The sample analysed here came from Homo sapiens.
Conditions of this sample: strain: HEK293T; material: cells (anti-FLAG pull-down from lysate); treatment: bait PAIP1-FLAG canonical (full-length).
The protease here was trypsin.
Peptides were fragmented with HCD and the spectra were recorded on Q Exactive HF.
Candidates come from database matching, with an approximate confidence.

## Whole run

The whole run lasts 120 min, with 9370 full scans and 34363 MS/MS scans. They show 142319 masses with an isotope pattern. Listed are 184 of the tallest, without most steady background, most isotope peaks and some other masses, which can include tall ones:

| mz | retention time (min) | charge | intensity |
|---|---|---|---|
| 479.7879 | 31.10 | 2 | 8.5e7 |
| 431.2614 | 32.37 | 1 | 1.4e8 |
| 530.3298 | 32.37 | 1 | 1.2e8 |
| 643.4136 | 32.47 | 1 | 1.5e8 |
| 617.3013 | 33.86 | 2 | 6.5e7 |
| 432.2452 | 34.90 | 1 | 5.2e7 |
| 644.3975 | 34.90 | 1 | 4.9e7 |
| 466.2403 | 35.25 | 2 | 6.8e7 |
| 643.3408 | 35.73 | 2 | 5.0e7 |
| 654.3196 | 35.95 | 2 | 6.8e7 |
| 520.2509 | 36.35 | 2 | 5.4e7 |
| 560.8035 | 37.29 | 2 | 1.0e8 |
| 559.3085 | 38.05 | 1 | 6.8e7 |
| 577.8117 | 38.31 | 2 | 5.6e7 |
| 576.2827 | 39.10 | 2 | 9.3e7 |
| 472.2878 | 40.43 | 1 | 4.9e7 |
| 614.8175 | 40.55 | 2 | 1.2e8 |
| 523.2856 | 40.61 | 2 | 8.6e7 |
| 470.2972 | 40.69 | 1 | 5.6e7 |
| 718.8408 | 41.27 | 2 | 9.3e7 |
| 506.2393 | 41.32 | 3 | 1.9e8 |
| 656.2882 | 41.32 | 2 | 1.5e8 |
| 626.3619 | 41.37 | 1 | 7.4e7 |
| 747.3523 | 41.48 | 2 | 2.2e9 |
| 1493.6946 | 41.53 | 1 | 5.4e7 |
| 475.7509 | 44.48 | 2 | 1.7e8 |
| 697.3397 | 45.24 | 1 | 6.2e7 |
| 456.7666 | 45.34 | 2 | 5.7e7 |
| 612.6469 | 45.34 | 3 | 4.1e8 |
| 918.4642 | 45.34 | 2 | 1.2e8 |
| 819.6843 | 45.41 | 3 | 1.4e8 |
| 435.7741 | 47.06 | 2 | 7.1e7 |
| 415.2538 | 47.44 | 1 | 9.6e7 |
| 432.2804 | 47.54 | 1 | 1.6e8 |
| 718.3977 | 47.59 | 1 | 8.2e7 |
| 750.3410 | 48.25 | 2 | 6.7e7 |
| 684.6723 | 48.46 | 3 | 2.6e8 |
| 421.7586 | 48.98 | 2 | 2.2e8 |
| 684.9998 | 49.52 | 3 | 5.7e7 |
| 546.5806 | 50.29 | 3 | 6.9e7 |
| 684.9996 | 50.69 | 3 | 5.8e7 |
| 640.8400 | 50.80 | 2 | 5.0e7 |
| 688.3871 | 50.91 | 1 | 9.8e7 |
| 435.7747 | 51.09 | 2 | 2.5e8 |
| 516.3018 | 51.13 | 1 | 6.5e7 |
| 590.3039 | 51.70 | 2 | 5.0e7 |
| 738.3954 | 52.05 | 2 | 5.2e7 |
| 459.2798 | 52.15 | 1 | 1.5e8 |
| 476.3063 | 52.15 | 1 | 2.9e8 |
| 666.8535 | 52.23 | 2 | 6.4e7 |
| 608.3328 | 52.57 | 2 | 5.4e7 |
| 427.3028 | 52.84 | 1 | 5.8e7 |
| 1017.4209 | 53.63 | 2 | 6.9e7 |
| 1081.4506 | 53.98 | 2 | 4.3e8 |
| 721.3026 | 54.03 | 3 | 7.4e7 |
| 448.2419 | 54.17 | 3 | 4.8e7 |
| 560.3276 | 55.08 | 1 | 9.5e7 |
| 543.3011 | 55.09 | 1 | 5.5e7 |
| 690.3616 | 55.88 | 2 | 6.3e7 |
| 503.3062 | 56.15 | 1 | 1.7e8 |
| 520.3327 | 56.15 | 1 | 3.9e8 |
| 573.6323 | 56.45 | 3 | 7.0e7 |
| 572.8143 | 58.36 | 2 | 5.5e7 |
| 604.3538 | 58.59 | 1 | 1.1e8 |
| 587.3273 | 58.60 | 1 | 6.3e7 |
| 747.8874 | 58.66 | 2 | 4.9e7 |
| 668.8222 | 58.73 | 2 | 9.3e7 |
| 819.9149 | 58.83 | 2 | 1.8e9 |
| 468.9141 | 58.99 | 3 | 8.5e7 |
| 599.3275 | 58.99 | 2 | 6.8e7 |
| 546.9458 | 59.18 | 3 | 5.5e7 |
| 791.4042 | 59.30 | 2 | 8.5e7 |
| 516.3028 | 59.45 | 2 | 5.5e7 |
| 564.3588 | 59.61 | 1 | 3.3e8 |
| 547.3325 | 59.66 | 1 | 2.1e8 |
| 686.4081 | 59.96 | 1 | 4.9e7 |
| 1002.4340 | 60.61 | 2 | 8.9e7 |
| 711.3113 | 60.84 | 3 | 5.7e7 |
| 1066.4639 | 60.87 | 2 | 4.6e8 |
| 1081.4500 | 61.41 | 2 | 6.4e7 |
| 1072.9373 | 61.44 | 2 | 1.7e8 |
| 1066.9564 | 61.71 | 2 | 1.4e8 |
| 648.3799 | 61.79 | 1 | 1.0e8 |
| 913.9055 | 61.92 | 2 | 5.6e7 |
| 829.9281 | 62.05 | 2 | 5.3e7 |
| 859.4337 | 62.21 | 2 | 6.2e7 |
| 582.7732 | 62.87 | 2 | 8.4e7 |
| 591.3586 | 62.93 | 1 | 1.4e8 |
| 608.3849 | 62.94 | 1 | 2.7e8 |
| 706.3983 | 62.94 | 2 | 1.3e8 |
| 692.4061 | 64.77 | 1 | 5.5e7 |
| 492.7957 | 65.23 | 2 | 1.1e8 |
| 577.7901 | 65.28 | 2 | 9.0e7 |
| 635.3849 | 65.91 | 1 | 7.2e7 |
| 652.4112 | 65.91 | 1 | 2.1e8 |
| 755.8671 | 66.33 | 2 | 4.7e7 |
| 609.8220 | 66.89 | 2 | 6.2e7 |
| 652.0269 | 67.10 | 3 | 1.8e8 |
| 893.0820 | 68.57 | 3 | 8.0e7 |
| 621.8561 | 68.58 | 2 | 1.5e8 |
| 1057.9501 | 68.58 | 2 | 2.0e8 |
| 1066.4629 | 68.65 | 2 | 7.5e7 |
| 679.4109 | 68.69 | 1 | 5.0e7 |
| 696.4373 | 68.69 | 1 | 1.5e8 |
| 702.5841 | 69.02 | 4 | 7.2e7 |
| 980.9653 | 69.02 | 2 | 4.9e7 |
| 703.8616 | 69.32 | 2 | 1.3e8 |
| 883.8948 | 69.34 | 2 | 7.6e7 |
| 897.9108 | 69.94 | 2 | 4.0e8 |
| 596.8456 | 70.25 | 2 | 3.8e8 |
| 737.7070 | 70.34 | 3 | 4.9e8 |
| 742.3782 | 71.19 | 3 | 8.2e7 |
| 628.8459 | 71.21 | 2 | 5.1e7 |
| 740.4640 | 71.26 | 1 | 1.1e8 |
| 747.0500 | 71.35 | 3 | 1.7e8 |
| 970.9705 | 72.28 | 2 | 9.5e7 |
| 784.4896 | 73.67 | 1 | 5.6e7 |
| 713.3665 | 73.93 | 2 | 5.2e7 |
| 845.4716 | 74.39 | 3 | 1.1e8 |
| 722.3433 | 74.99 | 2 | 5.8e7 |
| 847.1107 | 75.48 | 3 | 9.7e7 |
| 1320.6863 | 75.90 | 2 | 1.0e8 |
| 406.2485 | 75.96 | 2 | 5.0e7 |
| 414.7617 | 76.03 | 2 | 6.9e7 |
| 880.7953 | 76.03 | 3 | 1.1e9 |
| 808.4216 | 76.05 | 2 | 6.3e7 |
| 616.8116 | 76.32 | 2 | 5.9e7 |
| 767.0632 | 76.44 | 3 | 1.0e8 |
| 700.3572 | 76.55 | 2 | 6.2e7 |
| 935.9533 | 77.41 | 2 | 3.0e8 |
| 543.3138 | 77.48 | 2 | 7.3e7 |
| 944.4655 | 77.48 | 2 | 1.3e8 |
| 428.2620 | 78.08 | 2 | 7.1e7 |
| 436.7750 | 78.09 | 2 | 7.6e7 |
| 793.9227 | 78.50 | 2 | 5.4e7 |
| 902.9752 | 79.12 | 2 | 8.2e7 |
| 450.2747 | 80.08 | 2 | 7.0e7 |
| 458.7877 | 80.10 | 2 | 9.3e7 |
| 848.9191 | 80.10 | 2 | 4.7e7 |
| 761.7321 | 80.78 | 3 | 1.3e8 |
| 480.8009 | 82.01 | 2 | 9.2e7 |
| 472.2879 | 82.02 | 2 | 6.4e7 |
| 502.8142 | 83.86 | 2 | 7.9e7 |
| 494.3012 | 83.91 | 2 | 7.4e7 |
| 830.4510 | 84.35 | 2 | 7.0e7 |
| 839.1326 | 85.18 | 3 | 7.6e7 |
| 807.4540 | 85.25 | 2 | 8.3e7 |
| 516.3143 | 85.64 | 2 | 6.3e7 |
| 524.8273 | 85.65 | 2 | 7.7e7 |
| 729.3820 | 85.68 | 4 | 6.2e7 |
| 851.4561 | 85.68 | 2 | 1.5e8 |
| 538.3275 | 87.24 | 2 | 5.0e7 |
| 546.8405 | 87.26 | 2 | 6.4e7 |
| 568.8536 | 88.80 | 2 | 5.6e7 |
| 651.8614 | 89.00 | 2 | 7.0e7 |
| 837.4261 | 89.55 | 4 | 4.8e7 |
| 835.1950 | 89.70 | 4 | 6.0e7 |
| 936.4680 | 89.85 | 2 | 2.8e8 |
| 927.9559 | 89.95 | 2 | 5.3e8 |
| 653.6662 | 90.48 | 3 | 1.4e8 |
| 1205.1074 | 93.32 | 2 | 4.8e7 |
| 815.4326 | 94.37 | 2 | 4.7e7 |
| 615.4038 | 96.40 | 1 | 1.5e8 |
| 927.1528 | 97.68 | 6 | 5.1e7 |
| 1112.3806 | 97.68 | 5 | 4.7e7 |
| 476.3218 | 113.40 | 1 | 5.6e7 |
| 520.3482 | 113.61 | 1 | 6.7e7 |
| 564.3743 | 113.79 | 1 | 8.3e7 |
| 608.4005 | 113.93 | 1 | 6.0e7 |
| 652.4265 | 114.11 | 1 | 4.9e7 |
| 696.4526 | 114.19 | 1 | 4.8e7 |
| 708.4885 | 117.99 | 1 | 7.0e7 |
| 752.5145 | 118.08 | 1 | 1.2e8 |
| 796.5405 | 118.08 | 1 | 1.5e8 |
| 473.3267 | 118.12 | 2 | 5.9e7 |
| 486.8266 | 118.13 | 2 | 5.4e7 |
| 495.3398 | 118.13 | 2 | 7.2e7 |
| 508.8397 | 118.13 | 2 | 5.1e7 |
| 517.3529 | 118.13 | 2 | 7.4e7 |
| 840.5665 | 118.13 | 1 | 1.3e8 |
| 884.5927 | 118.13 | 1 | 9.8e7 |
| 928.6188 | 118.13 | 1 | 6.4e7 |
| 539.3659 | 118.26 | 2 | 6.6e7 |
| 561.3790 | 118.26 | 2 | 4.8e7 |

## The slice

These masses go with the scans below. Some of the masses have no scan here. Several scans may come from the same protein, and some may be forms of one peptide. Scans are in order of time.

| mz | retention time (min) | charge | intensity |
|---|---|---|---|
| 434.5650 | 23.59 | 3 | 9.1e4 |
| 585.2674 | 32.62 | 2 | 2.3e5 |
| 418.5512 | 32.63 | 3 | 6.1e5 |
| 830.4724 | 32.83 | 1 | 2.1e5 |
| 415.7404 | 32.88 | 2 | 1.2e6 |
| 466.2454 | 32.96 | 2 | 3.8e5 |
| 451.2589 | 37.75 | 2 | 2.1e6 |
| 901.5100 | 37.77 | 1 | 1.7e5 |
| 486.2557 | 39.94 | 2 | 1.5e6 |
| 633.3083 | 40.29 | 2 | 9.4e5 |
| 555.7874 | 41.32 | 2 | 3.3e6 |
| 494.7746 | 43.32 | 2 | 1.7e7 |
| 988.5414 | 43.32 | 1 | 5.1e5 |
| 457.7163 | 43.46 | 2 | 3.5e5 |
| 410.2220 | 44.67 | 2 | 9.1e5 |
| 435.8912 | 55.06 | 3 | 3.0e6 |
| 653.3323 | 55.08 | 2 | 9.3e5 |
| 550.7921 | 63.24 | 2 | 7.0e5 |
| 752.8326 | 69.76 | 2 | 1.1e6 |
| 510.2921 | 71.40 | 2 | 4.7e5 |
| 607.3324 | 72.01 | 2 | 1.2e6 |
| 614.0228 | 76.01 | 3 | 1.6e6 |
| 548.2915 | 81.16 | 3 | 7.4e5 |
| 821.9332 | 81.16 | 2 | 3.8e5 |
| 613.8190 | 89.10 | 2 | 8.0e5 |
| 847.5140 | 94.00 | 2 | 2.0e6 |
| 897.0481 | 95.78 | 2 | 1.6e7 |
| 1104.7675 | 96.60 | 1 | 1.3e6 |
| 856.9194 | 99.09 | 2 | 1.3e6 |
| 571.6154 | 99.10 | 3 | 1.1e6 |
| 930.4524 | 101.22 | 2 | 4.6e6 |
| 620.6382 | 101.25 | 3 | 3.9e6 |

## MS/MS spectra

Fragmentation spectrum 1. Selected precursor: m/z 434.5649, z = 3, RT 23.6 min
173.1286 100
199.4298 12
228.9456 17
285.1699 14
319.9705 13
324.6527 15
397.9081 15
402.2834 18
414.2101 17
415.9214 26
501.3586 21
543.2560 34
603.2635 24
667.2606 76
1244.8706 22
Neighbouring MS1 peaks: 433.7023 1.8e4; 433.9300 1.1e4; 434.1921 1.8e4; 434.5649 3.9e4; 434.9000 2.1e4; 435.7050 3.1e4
Candidates, best first:
1. RQEEEEVVRK 99%
From: YTH domain-containing family protein 1 (YTHDF1, Q9BYJ9)
Labelled peaks: 285.1699 [b2], 402.2834 [y3], 414.2101 [b3], 501.3586 [y4], 543.2560 [b4]

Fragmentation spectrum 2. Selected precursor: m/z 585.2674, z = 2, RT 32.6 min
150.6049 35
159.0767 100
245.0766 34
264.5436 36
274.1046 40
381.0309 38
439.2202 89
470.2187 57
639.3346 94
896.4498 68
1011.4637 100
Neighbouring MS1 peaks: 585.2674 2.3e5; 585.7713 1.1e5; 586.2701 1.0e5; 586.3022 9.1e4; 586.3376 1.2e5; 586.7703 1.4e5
Candidates, best first:
1. SADEQSIYEK 90%
From: SWI/SNF-related matrix-associated actin-dependent regulator of chromatin subfamily A containing DEAD/H box 1 (SMARCAD1, Q9H4L7)
Labelled peaks: 159.0767 [b2], 245.0766 [int DE], 274.1046 [b3], 439.2202 [y3], 639.3346 [y5], 1011.4637 [y8]

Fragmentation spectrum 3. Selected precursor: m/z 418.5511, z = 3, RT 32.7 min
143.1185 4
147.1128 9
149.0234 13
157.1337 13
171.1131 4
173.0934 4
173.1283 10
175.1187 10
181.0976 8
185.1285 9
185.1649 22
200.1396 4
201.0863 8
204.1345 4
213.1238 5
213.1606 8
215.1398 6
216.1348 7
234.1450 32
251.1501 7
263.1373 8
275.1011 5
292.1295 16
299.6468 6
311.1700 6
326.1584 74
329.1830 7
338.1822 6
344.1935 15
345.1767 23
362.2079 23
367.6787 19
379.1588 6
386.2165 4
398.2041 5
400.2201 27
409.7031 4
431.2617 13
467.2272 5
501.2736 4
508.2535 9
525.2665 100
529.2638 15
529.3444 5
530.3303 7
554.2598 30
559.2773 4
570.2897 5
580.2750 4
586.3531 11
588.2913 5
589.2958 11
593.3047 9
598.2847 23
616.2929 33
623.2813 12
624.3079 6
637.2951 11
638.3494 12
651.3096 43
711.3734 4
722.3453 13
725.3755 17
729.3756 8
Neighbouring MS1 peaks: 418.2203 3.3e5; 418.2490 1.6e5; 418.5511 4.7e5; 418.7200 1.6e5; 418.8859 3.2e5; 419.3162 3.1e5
Candidates, best first:
1. KAEAESLYQSK 99%
From: Keratin, type II cytoskeletal 1 (KRT1, P04264) (or a close relative), a common contaminant
Labelled peaks: 147.1128 [y1], 173.0934 [y3-NH3^2+], 200.1396 [b2], 201.0863 [int AE], 216.1348 [y2-H2O], 234.1450 [y2], 263.1373 [y4^2+], 292.1295 [int YQ], 299.6468 [b6-H2O^2+], 311.1700 [b3-H2O], 329.1830 [b3], 344.1935 [y3-H2O], 345.1767 [y3-NH3], 362.2079 [y3], 379.1588 [int YQS], 400.2201 [b4], 525.2665 [y4], 529.2638 [b5], 598.2847 [b6-H2O], 616.2929 [b6], 638.3494 [y5], 711.3734 [b7-H2O], 725.3755 [y6], 729.3756 [b7]

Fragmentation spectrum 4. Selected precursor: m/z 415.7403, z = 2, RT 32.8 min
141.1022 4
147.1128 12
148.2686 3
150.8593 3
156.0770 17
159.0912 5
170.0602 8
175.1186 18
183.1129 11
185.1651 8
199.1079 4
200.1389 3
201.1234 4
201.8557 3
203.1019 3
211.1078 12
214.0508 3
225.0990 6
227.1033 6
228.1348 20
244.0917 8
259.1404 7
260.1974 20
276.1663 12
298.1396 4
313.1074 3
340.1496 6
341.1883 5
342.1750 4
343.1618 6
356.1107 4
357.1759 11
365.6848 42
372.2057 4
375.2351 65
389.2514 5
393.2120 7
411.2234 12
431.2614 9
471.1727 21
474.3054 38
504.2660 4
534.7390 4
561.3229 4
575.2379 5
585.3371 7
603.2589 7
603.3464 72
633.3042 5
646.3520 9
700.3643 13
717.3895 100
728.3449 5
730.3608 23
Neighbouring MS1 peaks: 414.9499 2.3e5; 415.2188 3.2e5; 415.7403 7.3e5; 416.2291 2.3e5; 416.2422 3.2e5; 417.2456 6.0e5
Candidates, best first:
1. INEVVTR 99%
From: Large ribosomal subunit protein eL31 (RPL31, P62899)
Labelled peaks: 175.1186 [y1], 183.1129 [int VT-H2O], 200.1389 [a2], 201.1234 [int VT], 211.1078 [b2-NH3], 228.1348 [b2], 244.0917 [int NE], 259.1404 [y2-NH3], 276.1663 [y2], 340.1496 [b3-NH3], 343.1618 [int NEV], 357.1759 [b3], 375.2351 [y3], 474.3054 [y4], 585.3371 [y5-H2O], 603.3464 [y5], 700.3643 [y6-NH3], 717.3895 [y6]

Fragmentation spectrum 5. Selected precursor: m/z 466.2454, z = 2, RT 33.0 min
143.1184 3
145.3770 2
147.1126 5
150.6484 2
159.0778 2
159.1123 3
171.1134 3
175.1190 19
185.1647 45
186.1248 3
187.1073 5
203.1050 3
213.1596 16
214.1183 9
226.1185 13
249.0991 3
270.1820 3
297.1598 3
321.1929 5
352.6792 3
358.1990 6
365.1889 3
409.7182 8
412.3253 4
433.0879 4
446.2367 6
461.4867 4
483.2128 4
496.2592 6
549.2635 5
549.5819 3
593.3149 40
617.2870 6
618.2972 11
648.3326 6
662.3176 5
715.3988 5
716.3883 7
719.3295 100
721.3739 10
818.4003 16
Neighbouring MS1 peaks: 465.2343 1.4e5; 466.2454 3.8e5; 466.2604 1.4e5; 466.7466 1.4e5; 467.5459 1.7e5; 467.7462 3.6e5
Candidates, best first:
1. LVGSEVGDR 99%
From: Interferon regulatory factor 3 (IRF3, Q14653)
Labelled peaks: 175.1190 [y1], 185.1647 [a2], 213.1596 [b2], 270.1820 [b3], 446.2367 [y4], 662.3176 [y6], 719.3295 [y7], 818.4003 [y8]

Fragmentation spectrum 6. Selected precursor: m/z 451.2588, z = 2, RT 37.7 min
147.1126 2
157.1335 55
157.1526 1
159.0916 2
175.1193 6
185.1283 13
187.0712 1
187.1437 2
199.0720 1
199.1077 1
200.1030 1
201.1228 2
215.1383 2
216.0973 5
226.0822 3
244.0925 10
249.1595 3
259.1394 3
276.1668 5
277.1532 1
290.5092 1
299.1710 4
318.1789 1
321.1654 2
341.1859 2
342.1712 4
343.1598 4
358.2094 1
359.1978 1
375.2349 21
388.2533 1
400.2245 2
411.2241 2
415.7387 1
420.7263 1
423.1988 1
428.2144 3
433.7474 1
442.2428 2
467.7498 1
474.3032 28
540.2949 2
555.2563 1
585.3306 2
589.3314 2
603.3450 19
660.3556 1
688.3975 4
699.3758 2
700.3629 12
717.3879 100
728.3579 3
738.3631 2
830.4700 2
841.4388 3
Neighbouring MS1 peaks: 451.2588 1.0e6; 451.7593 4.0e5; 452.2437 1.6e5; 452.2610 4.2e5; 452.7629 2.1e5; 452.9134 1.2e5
Against scan 4, this peptide measures about 71.04 Da heavier. Shared peaks include that scan's y1, y2, y3, y4, y5 and y6. Moved by the same mass: scan 4's b2 to 299.1710 (b3 here), b3 to 428.2144 (b4 here).
Candidates, best first:
1. AINEVVTR 99%
From: Large ribosomal subunit protein eL31 (RPL31, P62899)
Labelled peaks: 157.1335 [a2], 175.1193 [y1], 185.1283 [b2], 201.1228 [int VT], 216.0973 [int NE-CO], 226.0822 [int NE-H2O], 244.0925 [int NE], 259.1394 [y2-NH3], 276.1668 [y2], 299.1710 [b3], 343.1598 [int NEV], 358.2094 [y3-NH3], 359.1978 [y6^2+], 375.2349 [y3], 415.7387 [y7^2+], 428.2144 [b4], 474.3032 [y4], 585.3306 [y5-H2O], 603.3450 [y5], 699.3758 [y6-H2O], 700.3629 [y6-NH3], 717.3879 [y6], 830.4700 [y7]

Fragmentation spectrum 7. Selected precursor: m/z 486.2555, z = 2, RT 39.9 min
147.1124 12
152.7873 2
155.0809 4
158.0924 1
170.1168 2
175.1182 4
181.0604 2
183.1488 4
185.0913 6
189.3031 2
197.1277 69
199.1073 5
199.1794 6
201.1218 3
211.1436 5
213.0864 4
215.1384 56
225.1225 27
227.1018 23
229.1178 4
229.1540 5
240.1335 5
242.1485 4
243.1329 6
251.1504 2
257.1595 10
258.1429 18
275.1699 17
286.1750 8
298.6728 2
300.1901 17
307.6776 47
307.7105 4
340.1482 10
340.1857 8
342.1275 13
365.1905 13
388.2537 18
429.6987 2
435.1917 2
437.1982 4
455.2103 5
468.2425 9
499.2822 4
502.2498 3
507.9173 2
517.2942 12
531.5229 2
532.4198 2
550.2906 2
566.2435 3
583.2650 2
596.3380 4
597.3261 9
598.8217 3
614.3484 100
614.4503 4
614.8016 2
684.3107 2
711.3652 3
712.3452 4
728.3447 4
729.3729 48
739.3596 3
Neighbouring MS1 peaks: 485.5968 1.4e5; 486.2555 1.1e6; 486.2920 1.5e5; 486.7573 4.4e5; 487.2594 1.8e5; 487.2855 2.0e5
Candidates, best first:
1. EIDPEIQK 75%
2. ELDPEIQK 25%
The sequence fits with Ile and with Leu.
From: Keratin, type II cytoskeletal 1 (KRT1, P04264) (or a close relative), a common contaminant
Labelled peaks for the first candidate: 147.1124 [y1], 185.0913 [int DP-CO], 199.1073 [int PE-CO], 201.1218 [int ID-CO], 213.0864 [int DP], 215.1384 [a2], 225.1225 [b2-H2O], 227.1018 [int PE], 229.1178 [int ID], 242.1485 [int IQ], 243.1329 [b2], 257.1595 [y2-H2O], 258.1429 [y2-NH3], 275.1699 [y2], 298.6728 [y5-H2O^2+], 307.6776 [y5^2+], 340.1482 [b3-H2O], 340.1857 [int PEI], 342.1275 [int DPE], 365.1905 [y6^2+], 388.2537 [y3], 437.1982 [b4-H2O], 455.2103 [b4], 468.2425 [int PEIQ], 499.2822 [y4-H2O], 517.2942 [y4], 566.2435 [b5-H2O], 596.3380 [y5-H2O], 597.3261 [y5-NH3], 614.3484 [y5], 711.3652 [y6-H2O], 712.3452 [y6-NH3], 729.3729 [y6]

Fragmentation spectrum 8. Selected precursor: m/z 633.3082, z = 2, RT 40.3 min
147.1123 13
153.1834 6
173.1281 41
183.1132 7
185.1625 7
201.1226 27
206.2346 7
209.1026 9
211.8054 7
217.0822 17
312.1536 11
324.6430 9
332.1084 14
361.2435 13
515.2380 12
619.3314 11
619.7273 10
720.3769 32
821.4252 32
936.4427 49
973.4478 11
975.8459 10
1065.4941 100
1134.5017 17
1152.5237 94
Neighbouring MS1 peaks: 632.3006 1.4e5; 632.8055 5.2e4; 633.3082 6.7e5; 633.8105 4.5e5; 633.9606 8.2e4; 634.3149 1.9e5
Candidates, best first:
1. LSEDTTEETLK 99%
From: Nucleolin (NCL, P19338)
Labelled peaks: 147.1123 [y1], 173.1281 [a2], 183.1132 [b2-H2O], 201.1226 [b2], 217.0822 [int SE], 312.1536 [b3-H2O], 332.1084 [int SED], 361.2435 [y3], 619.3314 [y5], 720.3769 [y6], 821.4252 [y7], 936.4427 [y8], 1065.4941 [y9], 1134.5017 [y10-H2O], 1152.5237 [y10]

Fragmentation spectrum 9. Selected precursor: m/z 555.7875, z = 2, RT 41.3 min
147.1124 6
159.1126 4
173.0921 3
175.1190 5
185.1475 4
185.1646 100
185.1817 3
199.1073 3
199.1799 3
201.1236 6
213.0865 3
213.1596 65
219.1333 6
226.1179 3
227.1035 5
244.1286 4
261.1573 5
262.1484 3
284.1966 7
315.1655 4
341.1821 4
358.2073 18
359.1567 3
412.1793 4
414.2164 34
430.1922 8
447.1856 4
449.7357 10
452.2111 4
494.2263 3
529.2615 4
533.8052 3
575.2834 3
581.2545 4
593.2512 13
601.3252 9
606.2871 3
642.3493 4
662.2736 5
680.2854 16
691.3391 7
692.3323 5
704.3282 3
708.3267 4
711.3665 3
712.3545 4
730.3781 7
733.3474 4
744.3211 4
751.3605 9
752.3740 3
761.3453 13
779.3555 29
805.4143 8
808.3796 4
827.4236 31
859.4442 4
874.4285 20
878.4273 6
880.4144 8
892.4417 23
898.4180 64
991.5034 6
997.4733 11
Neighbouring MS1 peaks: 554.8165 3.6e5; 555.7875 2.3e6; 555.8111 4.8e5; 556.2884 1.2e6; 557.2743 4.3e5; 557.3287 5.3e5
Candidates, best first:
1. IVADKDYSVT 99%
From: L-lactate dehydrogenase B chain (LDHB, P07195)
Labelled peaks: 185.1646 [a2], 201.1236 [y2-H2O], 213.1596 [b2], 219.1333 [y2], 244.1286 [int DK], 284.1966 [b3], 315.1655 [int ADK], 359.1567 [int DKD], 430.1922 [int ADKD], 494.2263 [int KDYS], 642.3493 [b6], 712.3545 [y6], 805.4143 [b7], 874.4285 [b8-H2O], 880.4144 [y8-H2O], 892.4417 [b8], 898.4180 [y8], 991.5034 [b9], 997.4733 [y9]

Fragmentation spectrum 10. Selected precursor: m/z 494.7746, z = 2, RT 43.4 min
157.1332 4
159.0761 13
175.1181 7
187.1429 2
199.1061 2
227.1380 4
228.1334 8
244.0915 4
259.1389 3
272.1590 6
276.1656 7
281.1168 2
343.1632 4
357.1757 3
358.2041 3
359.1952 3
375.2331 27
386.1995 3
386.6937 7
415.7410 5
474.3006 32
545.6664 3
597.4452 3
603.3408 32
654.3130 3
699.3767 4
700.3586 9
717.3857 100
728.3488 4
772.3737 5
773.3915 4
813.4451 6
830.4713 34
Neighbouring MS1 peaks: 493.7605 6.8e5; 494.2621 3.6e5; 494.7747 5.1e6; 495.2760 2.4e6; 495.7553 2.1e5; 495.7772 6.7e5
Compared with scan 6, the neutral mass is about 87.03 Da heavier. Recurring here: scan 6's y2, y3, y4, y5, y6, y6^2+, y7 and y7^2+. Shifted by that mass: scan 6's b2 to 272.1590 (b3 here), b3 to 386.1995 (b4 here).
Candidates, best first:
1. SAINEVVTR 99%
From: Large ribosomal subunit protein eL31 (RPL31, P62899)
Labelled peaks: 159.0761 [b2], 175.1181 [y1], 228.1334 [int IN], 244.0915 [int NE], 259.1389 [y2-NH3], 272.1590 [b3], 276.1656 [y2], 357.1757 [int INE], 358.2041 [y3-NH3], 359.1952 [y6^2+], 375.2331 [y3], 386.1995 [b4], 415.7410 [y7^2+], 474.3006 [y4], 603.3408 [y5], 699.3767 [y6-H2O], 700.3586 [y6-NH3], 717.3857 [y6], 813.4451 [y7-NH3], 830.4713 [y7]

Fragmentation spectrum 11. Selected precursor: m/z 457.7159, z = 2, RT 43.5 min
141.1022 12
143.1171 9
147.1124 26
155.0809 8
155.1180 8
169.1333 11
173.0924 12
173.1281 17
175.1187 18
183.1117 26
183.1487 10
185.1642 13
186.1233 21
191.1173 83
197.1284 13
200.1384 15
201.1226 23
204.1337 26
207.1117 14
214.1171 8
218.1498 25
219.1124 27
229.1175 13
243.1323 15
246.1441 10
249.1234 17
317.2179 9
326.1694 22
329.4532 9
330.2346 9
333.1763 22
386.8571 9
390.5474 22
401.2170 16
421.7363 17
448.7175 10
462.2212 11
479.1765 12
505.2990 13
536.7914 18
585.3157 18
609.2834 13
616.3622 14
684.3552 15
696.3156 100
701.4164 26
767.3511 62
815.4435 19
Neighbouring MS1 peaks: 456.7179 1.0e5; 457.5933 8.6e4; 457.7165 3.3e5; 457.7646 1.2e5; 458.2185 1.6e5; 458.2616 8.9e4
Candidates, best first:
1. FASFEDAK 99%
From: Nucleolin (NCL, P19338)
Labelled peaks: 147.1124 [y1], 191.1173 [a2], 200.1384 [y2-H2O], 201.1226 [y2-NH3], 218.1498 [y2], 219.1124 [b2], 333.1763 [y3], 448.7175 [prec-H2O^2+], 462.2212 [y4], 479.1765 [int SFED], 609.2834 [y5], 696.3156 [y6], 767.3511 [y7]

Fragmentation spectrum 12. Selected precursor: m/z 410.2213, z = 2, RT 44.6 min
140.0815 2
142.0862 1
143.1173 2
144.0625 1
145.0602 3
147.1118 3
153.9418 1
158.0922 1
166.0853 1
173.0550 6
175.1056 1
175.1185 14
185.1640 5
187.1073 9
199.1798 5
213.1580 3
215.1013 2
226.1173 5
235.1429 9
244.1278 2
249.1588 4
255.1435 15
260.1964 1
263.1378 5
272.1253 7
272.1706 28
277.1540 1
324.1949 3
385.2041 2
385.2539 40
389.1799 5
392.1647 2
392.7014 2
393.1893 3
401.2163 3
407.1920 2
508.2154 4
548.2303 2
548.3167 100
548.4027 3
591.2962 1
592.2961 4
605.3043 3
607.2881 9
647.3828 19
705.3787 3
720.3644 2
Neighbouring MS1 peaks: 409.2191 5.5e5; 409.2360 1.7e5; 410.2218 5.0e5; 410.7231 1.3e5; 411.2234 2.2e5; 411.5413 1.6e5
Candidates, best first:
1. GDVYIPR 98%
From: Serine/arginine-rich splicing factor 2 (SRSF2, Q01130) (or a close relative)
Labelled peaks: 145.0602 [a2], 158.0922 [y1-NH3], 173.0550 [b2], 175.1185 [y1], 187.1073 [int DV-CO], 215.1013 [int DV], 235.1429 [int VY-CO], 244.1278 [a3], 249.1588 [int YI-CO], 255.1435 [y2-NH3], 263.1378 [int VY], 272.1253 [b3], 272.1706 [y2], 277.1540 [int YI], 324.1949 [y5^2+], 385.2539 [y3], 401.2163 [prec-H2O^2+], 548.3167 [y4], 647.3828 [y5]

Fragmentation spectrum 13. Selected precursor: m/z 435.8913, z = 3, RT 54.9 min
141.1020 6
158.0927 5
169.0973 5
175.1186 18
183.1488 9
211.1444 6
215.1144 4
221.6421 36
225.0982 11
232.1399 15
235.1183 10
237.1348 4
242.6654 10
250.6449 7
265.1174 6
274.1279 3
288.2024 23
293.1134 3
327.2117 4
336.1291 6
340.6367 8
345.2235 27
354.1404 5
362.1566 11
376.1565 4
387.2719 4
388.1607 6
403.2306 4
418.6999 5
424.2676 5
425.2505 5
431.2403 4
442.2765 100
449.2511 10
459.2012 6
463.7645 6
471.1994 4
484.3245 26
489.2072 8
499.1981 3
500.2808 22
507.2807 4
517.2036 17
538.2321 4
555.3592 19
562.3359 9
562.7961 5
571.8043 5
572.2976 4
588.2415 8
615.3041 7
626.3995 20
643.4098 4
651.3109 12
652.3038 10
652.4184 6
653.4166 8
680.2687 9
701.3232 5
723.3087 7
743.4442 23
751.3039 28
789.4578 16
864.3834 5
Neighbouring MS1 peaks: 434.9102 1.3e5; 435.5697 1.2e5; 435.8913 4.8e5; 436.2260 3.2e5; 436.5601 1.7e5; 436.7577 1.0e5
Candidates, best first:
1. YESHYALPLGR 99%
From: Small ribosomal subunit protein eS8 (RPS8, P62241)
Labelled peaks: 158.0927 [y1-NH3], 175.1186 [y1], 183.1488 [int LP-CO], 211.1444 [int LP], 215.1144 [y2-NH3], 221.6421 [y4^2+], 225.0982 [int SH], 232.1399 [y2], 265.1174 [a2], 293.1134 [b2], 327.2117 [y3-H2O], 336.1291 [int ESH-H2O], 340.6367 [b5^2+], 345.2235 [y3], 354.1404 [int ESH], 376.1565 [b6^2+], 388.1607 [int SHY], 424.2676 [y4-H2O], 425.2505 [y4-NH3], 442.2765 [y4], 459.2012 [int SHYA], 463.7645 [y8^2+], 489.2072 [a4], 499.1981 [b4-H2O], 507.2807 [y9^2+], 517.2036 [b4], 555.3592 [y5], 562.7961 [y10-H2O^2+], 571.8043 [y10^2+], 626.3995 [y6], 680.2687 [b5], 723.3087 [a6], 751.3039 [b6], 789.4578 [y7], 864.3834 [b7]

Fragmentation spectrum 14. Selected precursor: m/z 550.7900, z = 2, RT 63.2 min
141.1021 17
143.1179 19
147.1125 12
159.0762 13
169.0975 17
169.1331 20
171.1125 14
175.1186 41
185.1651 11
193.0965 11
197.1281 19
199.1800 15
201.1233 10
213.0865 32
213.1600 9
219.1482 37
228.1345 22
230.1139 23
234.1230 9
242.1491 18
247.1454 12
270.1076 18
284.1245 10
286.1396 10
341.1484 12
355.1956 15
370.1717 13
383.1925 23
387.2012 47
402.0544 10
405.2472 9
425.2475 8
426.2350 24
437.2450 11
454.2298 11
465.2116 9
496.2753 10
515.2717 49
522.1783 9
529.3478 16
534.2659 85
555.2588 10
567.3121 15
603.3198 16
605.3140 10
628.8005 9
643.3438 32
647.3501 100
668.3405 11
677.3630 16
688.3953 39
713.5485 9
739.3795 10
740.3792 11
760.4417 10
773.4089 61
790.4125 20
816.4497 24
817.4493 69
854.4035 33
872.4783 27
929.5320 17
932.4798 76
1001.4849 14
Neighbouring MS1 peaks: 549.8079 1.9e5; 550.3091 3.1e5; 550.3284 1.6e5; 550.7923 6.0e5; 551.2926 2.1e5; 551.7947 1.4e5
Candidates, best first:
1. APDGLIFPDR 99%
From: Protein arginine N-methyltransferase 1 (PRMT1, Q99873)
Labelled peaks: 141.1021 [a2], 143.1179 [int GL-CO], 169.0975 [b2], 171.1125 [int GL], 175.1186 [y1], 213.0865 [int PD], 270.1076 [int PDG], 284.1245 [b3], 286.1396 [int DGL], 341.1484 [b4], 370.1717 [y3-NH3], 383.1925 [int PDGL], 387.2012 [y3], 426.2350 [a5], 454.2298 [b5], 496.2753 [int PDGLI], 515.2717 [y9^2+], 534.2659 [y4], 567.3121 [b6], 643.3438 [int PDGLIF], 647.3501 [y5], 760.4417 [y6], 817.4493 [y7], 932.4798 [y8]

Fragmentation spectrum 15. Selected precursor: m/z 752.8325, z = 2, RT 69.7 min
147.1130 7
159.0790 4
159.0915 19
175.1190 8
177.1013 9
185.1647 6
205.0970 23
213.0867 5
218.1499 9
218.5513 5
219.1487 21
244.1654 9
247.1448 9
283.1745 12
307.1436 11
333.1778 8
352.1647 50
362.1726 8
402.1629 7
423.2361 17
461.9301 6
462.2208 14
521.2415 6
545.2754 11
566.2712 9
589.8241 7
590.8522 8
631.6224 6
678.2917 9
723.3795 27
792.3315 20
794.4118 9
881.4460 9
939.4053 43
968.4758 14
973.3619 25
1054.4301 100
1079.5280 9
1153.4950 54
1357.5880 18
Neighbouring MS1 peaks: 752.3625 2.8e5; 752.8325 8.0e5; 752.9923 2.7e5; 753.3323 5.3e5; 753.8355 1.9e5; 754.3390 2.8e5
Candidates, best first:
1. FGFVDFNSEEDAK 99%
From: Nucleolin (NCL, P19338)
Labelled peaks: 147.1130 [y1], 177.1013 [a2], 205.0970 [b2], 218.1499 [y2], 219.1487 [int FV-CO], 247.1448 [int FV], 333.1778 [y3], 352.1647 [b3], 362.1726 [int FVD], 462.2208 [y4], 678.2917 [y6], 792.3315 [y7], 939.4053 [y8], 1054.4301 [y9], 1153.4950 [y10], 1357.5880 [y12]

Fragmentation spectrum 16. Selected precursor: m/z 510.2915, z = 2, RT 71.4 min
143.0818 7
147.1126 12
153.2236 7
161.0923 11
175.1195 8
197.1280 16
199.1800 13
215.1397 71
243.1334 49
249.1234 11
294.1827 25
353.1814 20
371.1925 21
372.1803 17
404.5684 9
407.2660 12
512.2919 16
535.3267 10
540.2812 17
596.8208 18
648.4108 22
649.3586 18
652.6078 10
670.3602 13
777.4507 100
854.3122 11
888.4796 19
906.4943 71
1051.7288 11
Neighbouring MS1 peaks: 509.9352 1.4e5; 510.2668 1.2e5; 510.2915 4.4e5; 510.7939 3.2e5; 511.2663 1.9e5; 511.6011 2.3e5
Candidates, best first:
1. LEELQLFK 98%
From: Pseudouridylate synthase 7 homolog (PUS7, Q96PZ0) (or a close relative)
Labelled peaks: 147.1126 [y1], 215.1397 [a2], 243.1334 [b2], 294.1827 [y2], 353.1814 [int ELQ-H2O], 371.1925 [int ELQ], 372.1803 [b3], 407.2660 [y3], 535.3267 [y4], 648.4108 [y5], 777.4507 [y6], 888.4796 [y7-H2O], 906.4943 [y7]

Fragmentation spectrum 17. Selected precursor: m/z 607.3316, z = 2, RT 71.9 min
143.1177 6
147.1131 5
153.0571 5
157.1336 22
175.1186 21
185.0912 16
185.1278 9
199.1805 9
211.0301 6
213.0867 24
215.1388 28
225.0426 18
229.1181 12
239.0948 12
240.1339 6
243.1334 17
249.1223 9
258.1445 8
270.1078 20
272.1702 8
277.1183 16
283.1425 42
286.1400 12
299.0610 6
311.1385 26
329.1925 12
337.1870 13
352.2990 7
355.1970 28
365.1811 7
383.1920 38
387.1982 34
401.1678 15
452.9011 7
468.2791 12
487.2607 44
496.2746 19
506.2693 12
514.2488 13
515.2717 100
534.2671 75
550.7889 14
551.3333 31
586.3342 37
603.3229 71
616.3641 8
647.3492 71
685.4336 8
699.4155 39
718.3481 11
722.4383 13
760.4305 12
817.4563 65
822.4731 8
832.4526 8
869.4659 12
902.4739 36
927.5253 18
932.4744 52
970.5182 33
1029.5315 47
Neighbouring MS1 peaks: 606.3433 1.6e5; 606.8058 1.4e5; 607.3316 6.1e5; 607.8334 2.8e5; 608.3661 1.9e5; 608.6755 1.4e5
Against scan 14, the neutral mass is about 113.08 Da heavier. Recurring here: scan 14's y1, y3, y4, y5, y6, y7, y8 and y9^2+.
Candidates, best first:
1. LAPDGLIFPDR 99%
From: Protein arginine N-methyltransferase 1 (PRMT1, Q99873)
Labelled peaks: 157.1336 [a2], 175.1186 [y1], 185.1278 [b2], 270.1078 [int PDG], 286.1400 [int DGL], 383.1920 [int PDGL], 387.1982 [y3], 496.2746 [int PDGLI], 506.2693 [y9-H2O^2+], 515.2717 [y9^2+], 534.2671 [y4], 550.7889 [y10^2+], 647.3492 [y5], 760.4305 [y6], 817.4563 [y7], 932.4744 [y8], 1029.5315 [y9]

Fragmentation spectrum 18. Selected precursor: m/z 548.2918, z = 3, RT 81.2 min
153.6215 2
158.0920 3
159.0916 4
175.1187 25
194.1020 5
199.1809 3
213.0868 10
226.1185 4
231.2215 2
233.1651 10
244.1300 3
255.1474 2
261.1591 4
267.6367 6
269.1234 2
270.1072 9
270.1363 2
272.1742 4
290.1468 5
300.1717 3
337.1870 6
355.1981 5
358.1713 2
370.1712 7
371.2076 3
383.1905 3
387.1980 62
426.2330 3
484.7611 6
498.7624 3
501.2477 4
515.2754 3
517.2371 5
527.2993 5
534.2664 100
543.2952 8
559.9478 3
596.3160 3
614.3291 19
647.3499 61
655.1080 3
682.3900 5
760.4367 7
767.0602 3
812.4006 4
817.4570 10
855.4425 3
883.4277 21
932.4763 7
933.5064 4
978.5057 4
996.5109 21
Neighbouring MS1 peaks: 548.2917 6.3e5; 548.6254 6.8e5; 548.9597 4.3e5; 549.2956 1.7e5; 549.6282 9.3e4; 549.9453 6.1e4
Relative to scan 17, the neutral mass is about 429.20 Da heavier. Recurring here: scan 17's y1, y3, y4, y5, y6, y7, y8 and y9^2+. Shifted by that mass: that scan's b2 to 614.3291 (b5 here).
Candidates, best first:
1. DKWLAPDGLIFPDR 99%
From: Protein arginine N-methyltransferase 1 (PRMT1, Q99873)
Labelled peaks: 158.0920 [y1-NH3], 159.0916 [W immonium], 175.1187 [y1], 194.1020 [y3^2+], 213.0868 [int PD], 226.1185 [b2-H2O], 233.1651 [int IF-CO], 244.1300 [b2], 261.1591 [int IF], 267.6367 [y4^2+], 270.1072 [int PDG], 272.1742 [int WL-CO], 290.1468 [y2], 300.1717 [int WL], 370.1712 [y3-NH3], 371.2076 [int WLA], 383.1905 [int PDGL], 387.1980 [y3], 498.7624 [b9^2+], 515.2754 [y9^2+], 517.2371 [y4-NH3], 534.2664 [y4], 543.2952 [b4], 596.3160 [b5-H2O], 614.3291 [b5], 647.3499 [y5], 760.4367 [y6], 817.4570 [y7], 883.4277 [b8], 932.4763 [y8], 978.5057 [b9-H2O], 996.5109 [b9]

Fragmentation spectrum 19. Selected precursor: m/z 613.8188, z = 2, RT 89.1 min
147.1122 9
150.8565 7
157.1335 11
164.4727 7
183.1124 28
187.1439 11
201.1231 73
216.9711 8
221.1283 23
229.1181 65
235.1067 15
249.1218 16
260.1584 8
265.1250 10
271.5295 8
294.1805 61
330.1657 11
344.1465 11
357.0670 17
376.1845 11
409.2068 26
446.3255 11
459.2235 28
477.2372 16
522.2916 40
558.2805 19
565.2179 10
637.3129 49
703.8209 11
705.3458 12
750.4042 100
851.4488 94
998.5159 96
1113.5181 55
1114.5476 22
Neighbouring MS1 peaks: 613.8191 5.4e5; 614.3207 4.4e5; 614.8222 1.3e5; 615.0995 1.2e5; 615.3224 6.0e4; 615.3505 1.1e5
Candidates, best first:
1. LDFTIDLDFK 99%
From: Protein arginine N-methyltransferase 1 (PRMT1, Q99873)
Labelled peaks: 147.1122 [y1], 201.1231 [a2], 221.1283 [int FT-CO], 229.1181 [b2], 249.1218 [int FT], 294.1805 [y2], 330.1657 [int TID], 344.1465 [int DLD], 376.1845 [b3], 409.2068 [y3], 459.2235 [b4-H2O], 477.2372 [b4], 522.2916 [y4], 637.3129 [y5], 705.3458 [b6], 750.4042 [y6], 851.4488 [y7], 998.5159 [y8]

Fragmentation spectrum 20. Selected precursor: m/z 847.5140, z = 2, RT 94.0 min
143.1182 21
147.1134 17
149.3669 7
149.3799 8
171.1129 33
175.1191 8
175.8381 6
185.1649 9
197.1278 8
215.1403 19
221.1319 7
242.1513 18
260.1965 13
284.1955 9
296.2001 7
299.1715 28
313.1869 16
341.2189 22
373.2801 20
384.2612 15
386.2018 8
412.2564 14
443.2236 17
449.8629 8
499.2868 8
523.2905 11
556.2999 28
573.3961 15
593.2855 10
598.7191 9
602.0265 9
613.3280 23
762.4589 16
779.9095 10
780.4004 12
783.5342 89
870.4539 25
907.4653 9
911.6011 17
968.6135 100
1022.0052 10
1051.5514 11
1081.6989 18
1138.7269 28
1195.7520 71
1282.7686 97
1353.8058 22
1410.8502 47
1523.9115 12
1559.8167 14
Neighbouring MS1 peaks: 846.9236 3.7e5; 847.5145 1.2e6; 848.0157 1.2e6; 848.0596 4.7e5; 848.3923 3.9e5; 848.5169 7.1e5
Candidates, best first:
1. AVLGASGGIGQPLSLLLK 99%
From: Malate dehydrogenase, mitochondrial (MDH2, P40926)
Labelled peaks: 143.1182 [a2], 147.1134 [y1], 171.1129 [b2], 242.1513 [int LGA], 260.1965 [y2], 284.1955 [b3], 299.1715 [int IGQ], 341.2189 [b4], 373.2801 [y3], 384.2612 [a5], 412.2564 [b5], 499.2868 [b6], 556.2999 [b7], 573.3961 [y5], 613.3280 [b8], 762.4589 [y16^2+], 783.5342 [y7], 911.6011 [y8], 968.6135 [y9], 1081.6989 [y10], 1138.7269 [y11], 1195.7520 [y12], 1282.7686 [y13], 1353.8058 [y14], 1410.8502 [y15], 1523.9115 [y16]

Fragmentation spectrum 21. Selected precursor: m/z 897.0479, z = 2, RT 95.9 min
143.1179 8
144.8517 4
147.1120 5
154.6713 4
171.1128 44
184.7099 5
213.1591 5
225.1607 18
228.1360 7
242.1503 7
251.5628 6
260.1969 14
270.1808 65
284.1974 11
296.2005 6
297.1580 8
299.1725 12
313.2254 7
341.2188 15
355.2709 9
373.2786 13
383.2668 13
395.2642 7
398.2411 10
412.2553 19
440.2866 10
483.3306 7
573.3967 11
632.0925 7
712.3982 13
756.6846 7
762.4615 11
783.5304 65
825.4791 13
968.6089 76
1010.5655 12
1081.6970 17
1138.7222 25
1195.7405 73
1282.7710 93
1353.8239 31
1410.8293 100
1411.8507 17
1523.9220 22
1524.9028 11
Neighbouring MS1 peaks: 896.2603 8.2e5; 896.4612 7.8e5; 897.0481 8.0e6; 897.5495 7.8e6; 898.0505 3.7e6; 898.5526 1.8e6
Relative to scan 20, this peptide measures about 99.07 Da heavier. Shared peaks include that scan's y9, y10, y11, y12, y13, y15, y16 and y16^2+. Shifted by that mass: that scan's b2 to 270.1808 (b3 here), b3 to 383.2668 (b4 here), b4 to 440.2866 (b5 here), b8 to 712.3982 (b9 here).
Candidates, best first:
1. VAVLGASGGIGQPLSLLLK 99%
From: Malate dehydrogenase, mitochondrial (MDH2, P40926)
Labelled peaks: 143.1179 [a2], 147.1120 [y1], 171.1128 [b2], 213.1591 [int VL], 228.1360 [int GGI], 242.1503 [int LGA], 260.1969 [y2], 270.1808 [b3], 284.1974 [int AVL], 299.1725 [int IGQ], 341.2188 [int AVLG], 355.2709 [y3-H2O], 373.2786 [y3], 383.2668 [b4], 440.2866 [b5], 573.3967 [y5], 712.3982 [b9], 762.4615 [y16^2+], 783.5304 [y7], 825.4791 [b10], 968.6089 [y9], 1010.5655 [b12], 1081.6970 [y10], 1138.7222 [y11], 1195.7405 [y12], 1282.7710 [y13], 1410.8293 [y15], 1523.9220 [y16]

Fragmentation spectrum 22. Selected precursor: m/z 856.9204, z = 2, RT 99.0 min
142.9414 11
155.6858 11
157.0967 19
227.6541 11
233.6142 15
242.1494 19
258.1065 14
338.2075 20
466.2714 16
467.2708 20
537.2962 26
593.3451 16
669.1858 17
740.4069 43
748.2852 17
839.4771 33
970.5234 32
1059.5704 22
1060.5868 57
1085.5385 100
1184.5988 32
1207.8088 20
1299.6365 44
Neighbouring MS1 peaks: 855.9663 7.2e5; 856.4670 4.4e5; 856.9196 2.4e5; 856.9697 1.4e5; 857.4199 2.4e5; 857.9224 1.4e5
Candidates, best first:
1. GVEQDVDMVFASFIR 99%
From: Pyruvate kinase PKM (PKM, P14618)
Labelled peaks: 157.0967 [b2], 258.1065 [int EQ], 593.3451 [y5], 740.4069 [y6], 839.4771 [y7], 970.5234 [y8], 1085.5385 [y9], 1184.5988 [y10], 1299.6365 [y11]

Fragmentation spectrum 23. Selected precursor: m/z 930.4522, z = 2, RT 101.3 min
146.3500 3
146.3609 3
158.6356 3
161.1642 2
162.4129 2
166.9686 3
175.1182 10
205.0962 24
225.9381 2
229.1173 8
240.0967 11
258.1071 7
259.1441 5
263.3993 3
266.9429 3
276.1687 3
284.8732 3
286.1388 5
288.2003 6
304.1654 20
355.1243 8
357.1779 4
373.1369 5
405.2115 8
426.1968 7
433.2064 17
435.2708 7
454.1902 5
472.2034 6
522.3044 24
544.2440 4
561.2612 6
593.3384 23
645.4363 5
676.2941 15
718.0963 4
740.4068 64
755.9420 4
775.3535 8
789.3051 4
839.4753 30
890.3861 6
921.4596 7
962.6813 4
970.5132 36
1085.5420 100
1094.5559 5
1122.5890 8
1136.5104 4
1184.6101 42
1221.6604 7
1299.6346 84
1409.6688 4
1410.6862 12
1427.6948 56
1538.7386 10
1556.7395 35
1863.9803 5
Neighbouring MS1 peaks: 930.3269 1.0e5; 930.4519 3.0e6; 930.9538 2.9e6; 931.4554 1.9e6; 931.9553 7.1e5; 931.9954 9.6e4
Relative to scan 22, this peptide measures about 147.06 Da heavier. Recurring here: that scan's y5, y6, y7, y8, y9, y10 and y11. Shifted by that mass: scan 22's b2 to 304.1654 (b3 here).
Candidates, best first:
1. FGVEQDVDMVFASFIR 99%
From: Pyruvate kinase PKM (PKM, P14618)
Labelled peaks: 175.1182 [y1], 205.0962 [b2], 229.1173 [int VE], 240.0967 [int EQ-H2O], 258.1071 [int EQ], 276.1687 [a3], 286.1388 [int GVE], 288.2003 [y2], 304.1654 [b3], 355.1243 [int EQD-H2O], 357.1779 [int VEQ], 373.1369 [int EQD], 405.2115 [a4], 433.2064 [b4], 435.2708 [y3], 472.2034 [int VEQD], 522.3044 [y4], 544.2440 [b5-NH3], 561.2612 [b5], 593.3384 [y5], 676.2941 [b6], 740.4068 [y6], 775.3535 [b7], 839.4753 [y7], 890.3861 [b8], 970.5132 [y8], 1085.5420 [y9], 1184.6101 [y10], 1299.6346 [y11], 1427.6948 [y12], 1538.7386 [y13-H2O], 1556.7395 [y13]

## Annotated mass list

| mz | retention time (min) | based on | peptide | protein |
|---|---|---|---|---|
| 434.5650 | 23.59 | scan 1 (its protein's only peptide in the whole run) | RQEEEEVVRK | YTHDF1 (rests on one peptide) |
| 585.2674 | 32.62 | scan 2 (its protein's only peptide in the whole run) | SADEQSIYEK | SMARCAD1 (rests on one peptide) |
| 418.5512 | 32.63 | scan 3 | KAEAESLYQSK | KRT1 (or a close relative), a contaminant |
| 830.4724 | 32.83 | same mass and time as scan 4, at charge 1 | INEVVTR | RPL31 |
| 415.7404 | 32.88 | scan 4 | INEVVTR | RPL31 |
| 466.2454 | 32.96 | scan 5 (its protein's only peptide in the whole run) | LVGSEVGDR | IRF3 (rests on one peptide) |
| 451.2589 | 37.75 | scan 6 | AINEVVTR | RPL31 |
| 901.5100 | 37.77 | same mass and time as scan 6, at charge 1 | AINEVVTR | RPL31 |
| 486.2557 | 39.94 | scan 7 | EIDPEIQK (I or L uncertain) | KRT1 (or a close relative), a contaminant |
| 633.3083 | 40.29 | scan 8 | LSEDTTEETLK | NCL |
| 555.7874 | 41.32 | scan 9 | IVADKDYSVT | LDHB |
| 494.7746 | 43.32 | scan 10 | SAINEVVTR | RPL31 |
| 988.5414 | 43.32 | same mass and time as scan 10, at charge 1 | SAINEVVTR | RPL31 |
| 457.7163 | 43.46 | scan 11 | FASFEDAK | NCL |
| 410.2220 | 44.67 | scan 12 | GDVYIPR | SRSF2 (or a close relative) |
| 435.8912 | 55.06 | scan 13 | YESHYALPLGR | RPS8 |
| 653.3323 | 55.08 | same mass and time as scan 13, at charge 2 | YESHYALPLGR | RPS8 |
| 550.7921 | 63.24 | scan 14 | APDGLIFPDR | PRMT1 |
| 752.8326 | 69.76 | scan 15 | FGFVDFNSEEDAK | NCL |
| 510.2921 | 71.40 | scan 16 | LEELQLFK | PUS7 (or a close relative) |
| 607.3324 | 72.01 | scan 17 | LAPDGLIFPDR | PRMT1 |
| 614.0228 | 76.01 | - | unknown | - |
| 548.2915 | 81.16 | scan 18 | DKWLAPDGLIFPDR | PRMT1 |
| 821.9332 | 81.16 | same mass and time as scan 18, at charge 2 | DKWLAPDGLIFPDR | PRMT1 |
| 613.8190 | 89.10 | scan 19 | LDFTIDLDFK | PRMT1 |
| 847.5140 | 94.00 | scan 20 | AVLGASGGIGQPLSLLLK | MDH2 |
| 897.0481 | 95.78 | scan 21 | VAVLGASGGIGQPLSLLLK | MDH2 |
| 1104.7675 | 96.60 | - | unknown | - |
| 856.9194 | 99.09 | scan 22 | GVEQDVDMVFASFIR | PKM |
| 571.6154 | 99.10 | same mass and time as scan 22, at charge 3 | GVEQDVDMVFASFIR | PKM |
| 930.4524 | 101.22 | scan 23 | FGVEQDVDMVFASFIR | PKM |
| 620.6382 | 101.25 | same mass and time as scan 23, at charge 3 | FGVEQDVDMVFASFIR | PKM |

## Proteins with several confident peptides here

- Scans 3 and 7: 2 peptides of Keratin, type II cytoskeletal 1 (KRT1, P04264), a common contaminant. These scans cover residues 168-175 and 366-376 of its 644 residues. 1 of the peptides could also come from a close relative.
- Scans 4, 6 and 10: 3 peptides of Large ribosomal subunit protein eL31 (RPL31, P62899). These scans cover residues 15-23 of its 125 residues.
- Scans 8, 11 and 15: 3 peptides of Nucleolin (NCL, P19338). These scans cover residues 530-537, 579-589 and 612-624 of its 710 residues.
- Scans 14, 17, 18 and 19: 4 peptides of Protein arginine N-methyltransferase 1 (PRMT1, Q99873). These scans cover residues 182-195 and 347-356 of its 371 residues.
- Scans 20 and 21: 2 peptides of Malate dehydrogenase, mitochondrial (MDH2, P40926). These scans cover residues 27-45 of its 338 residues.
- Scans 22 and 23: 2 peptides of Pyruvate kinase PKM (PKM, P14618). These scans cover residues 231-246 of its 531 residues.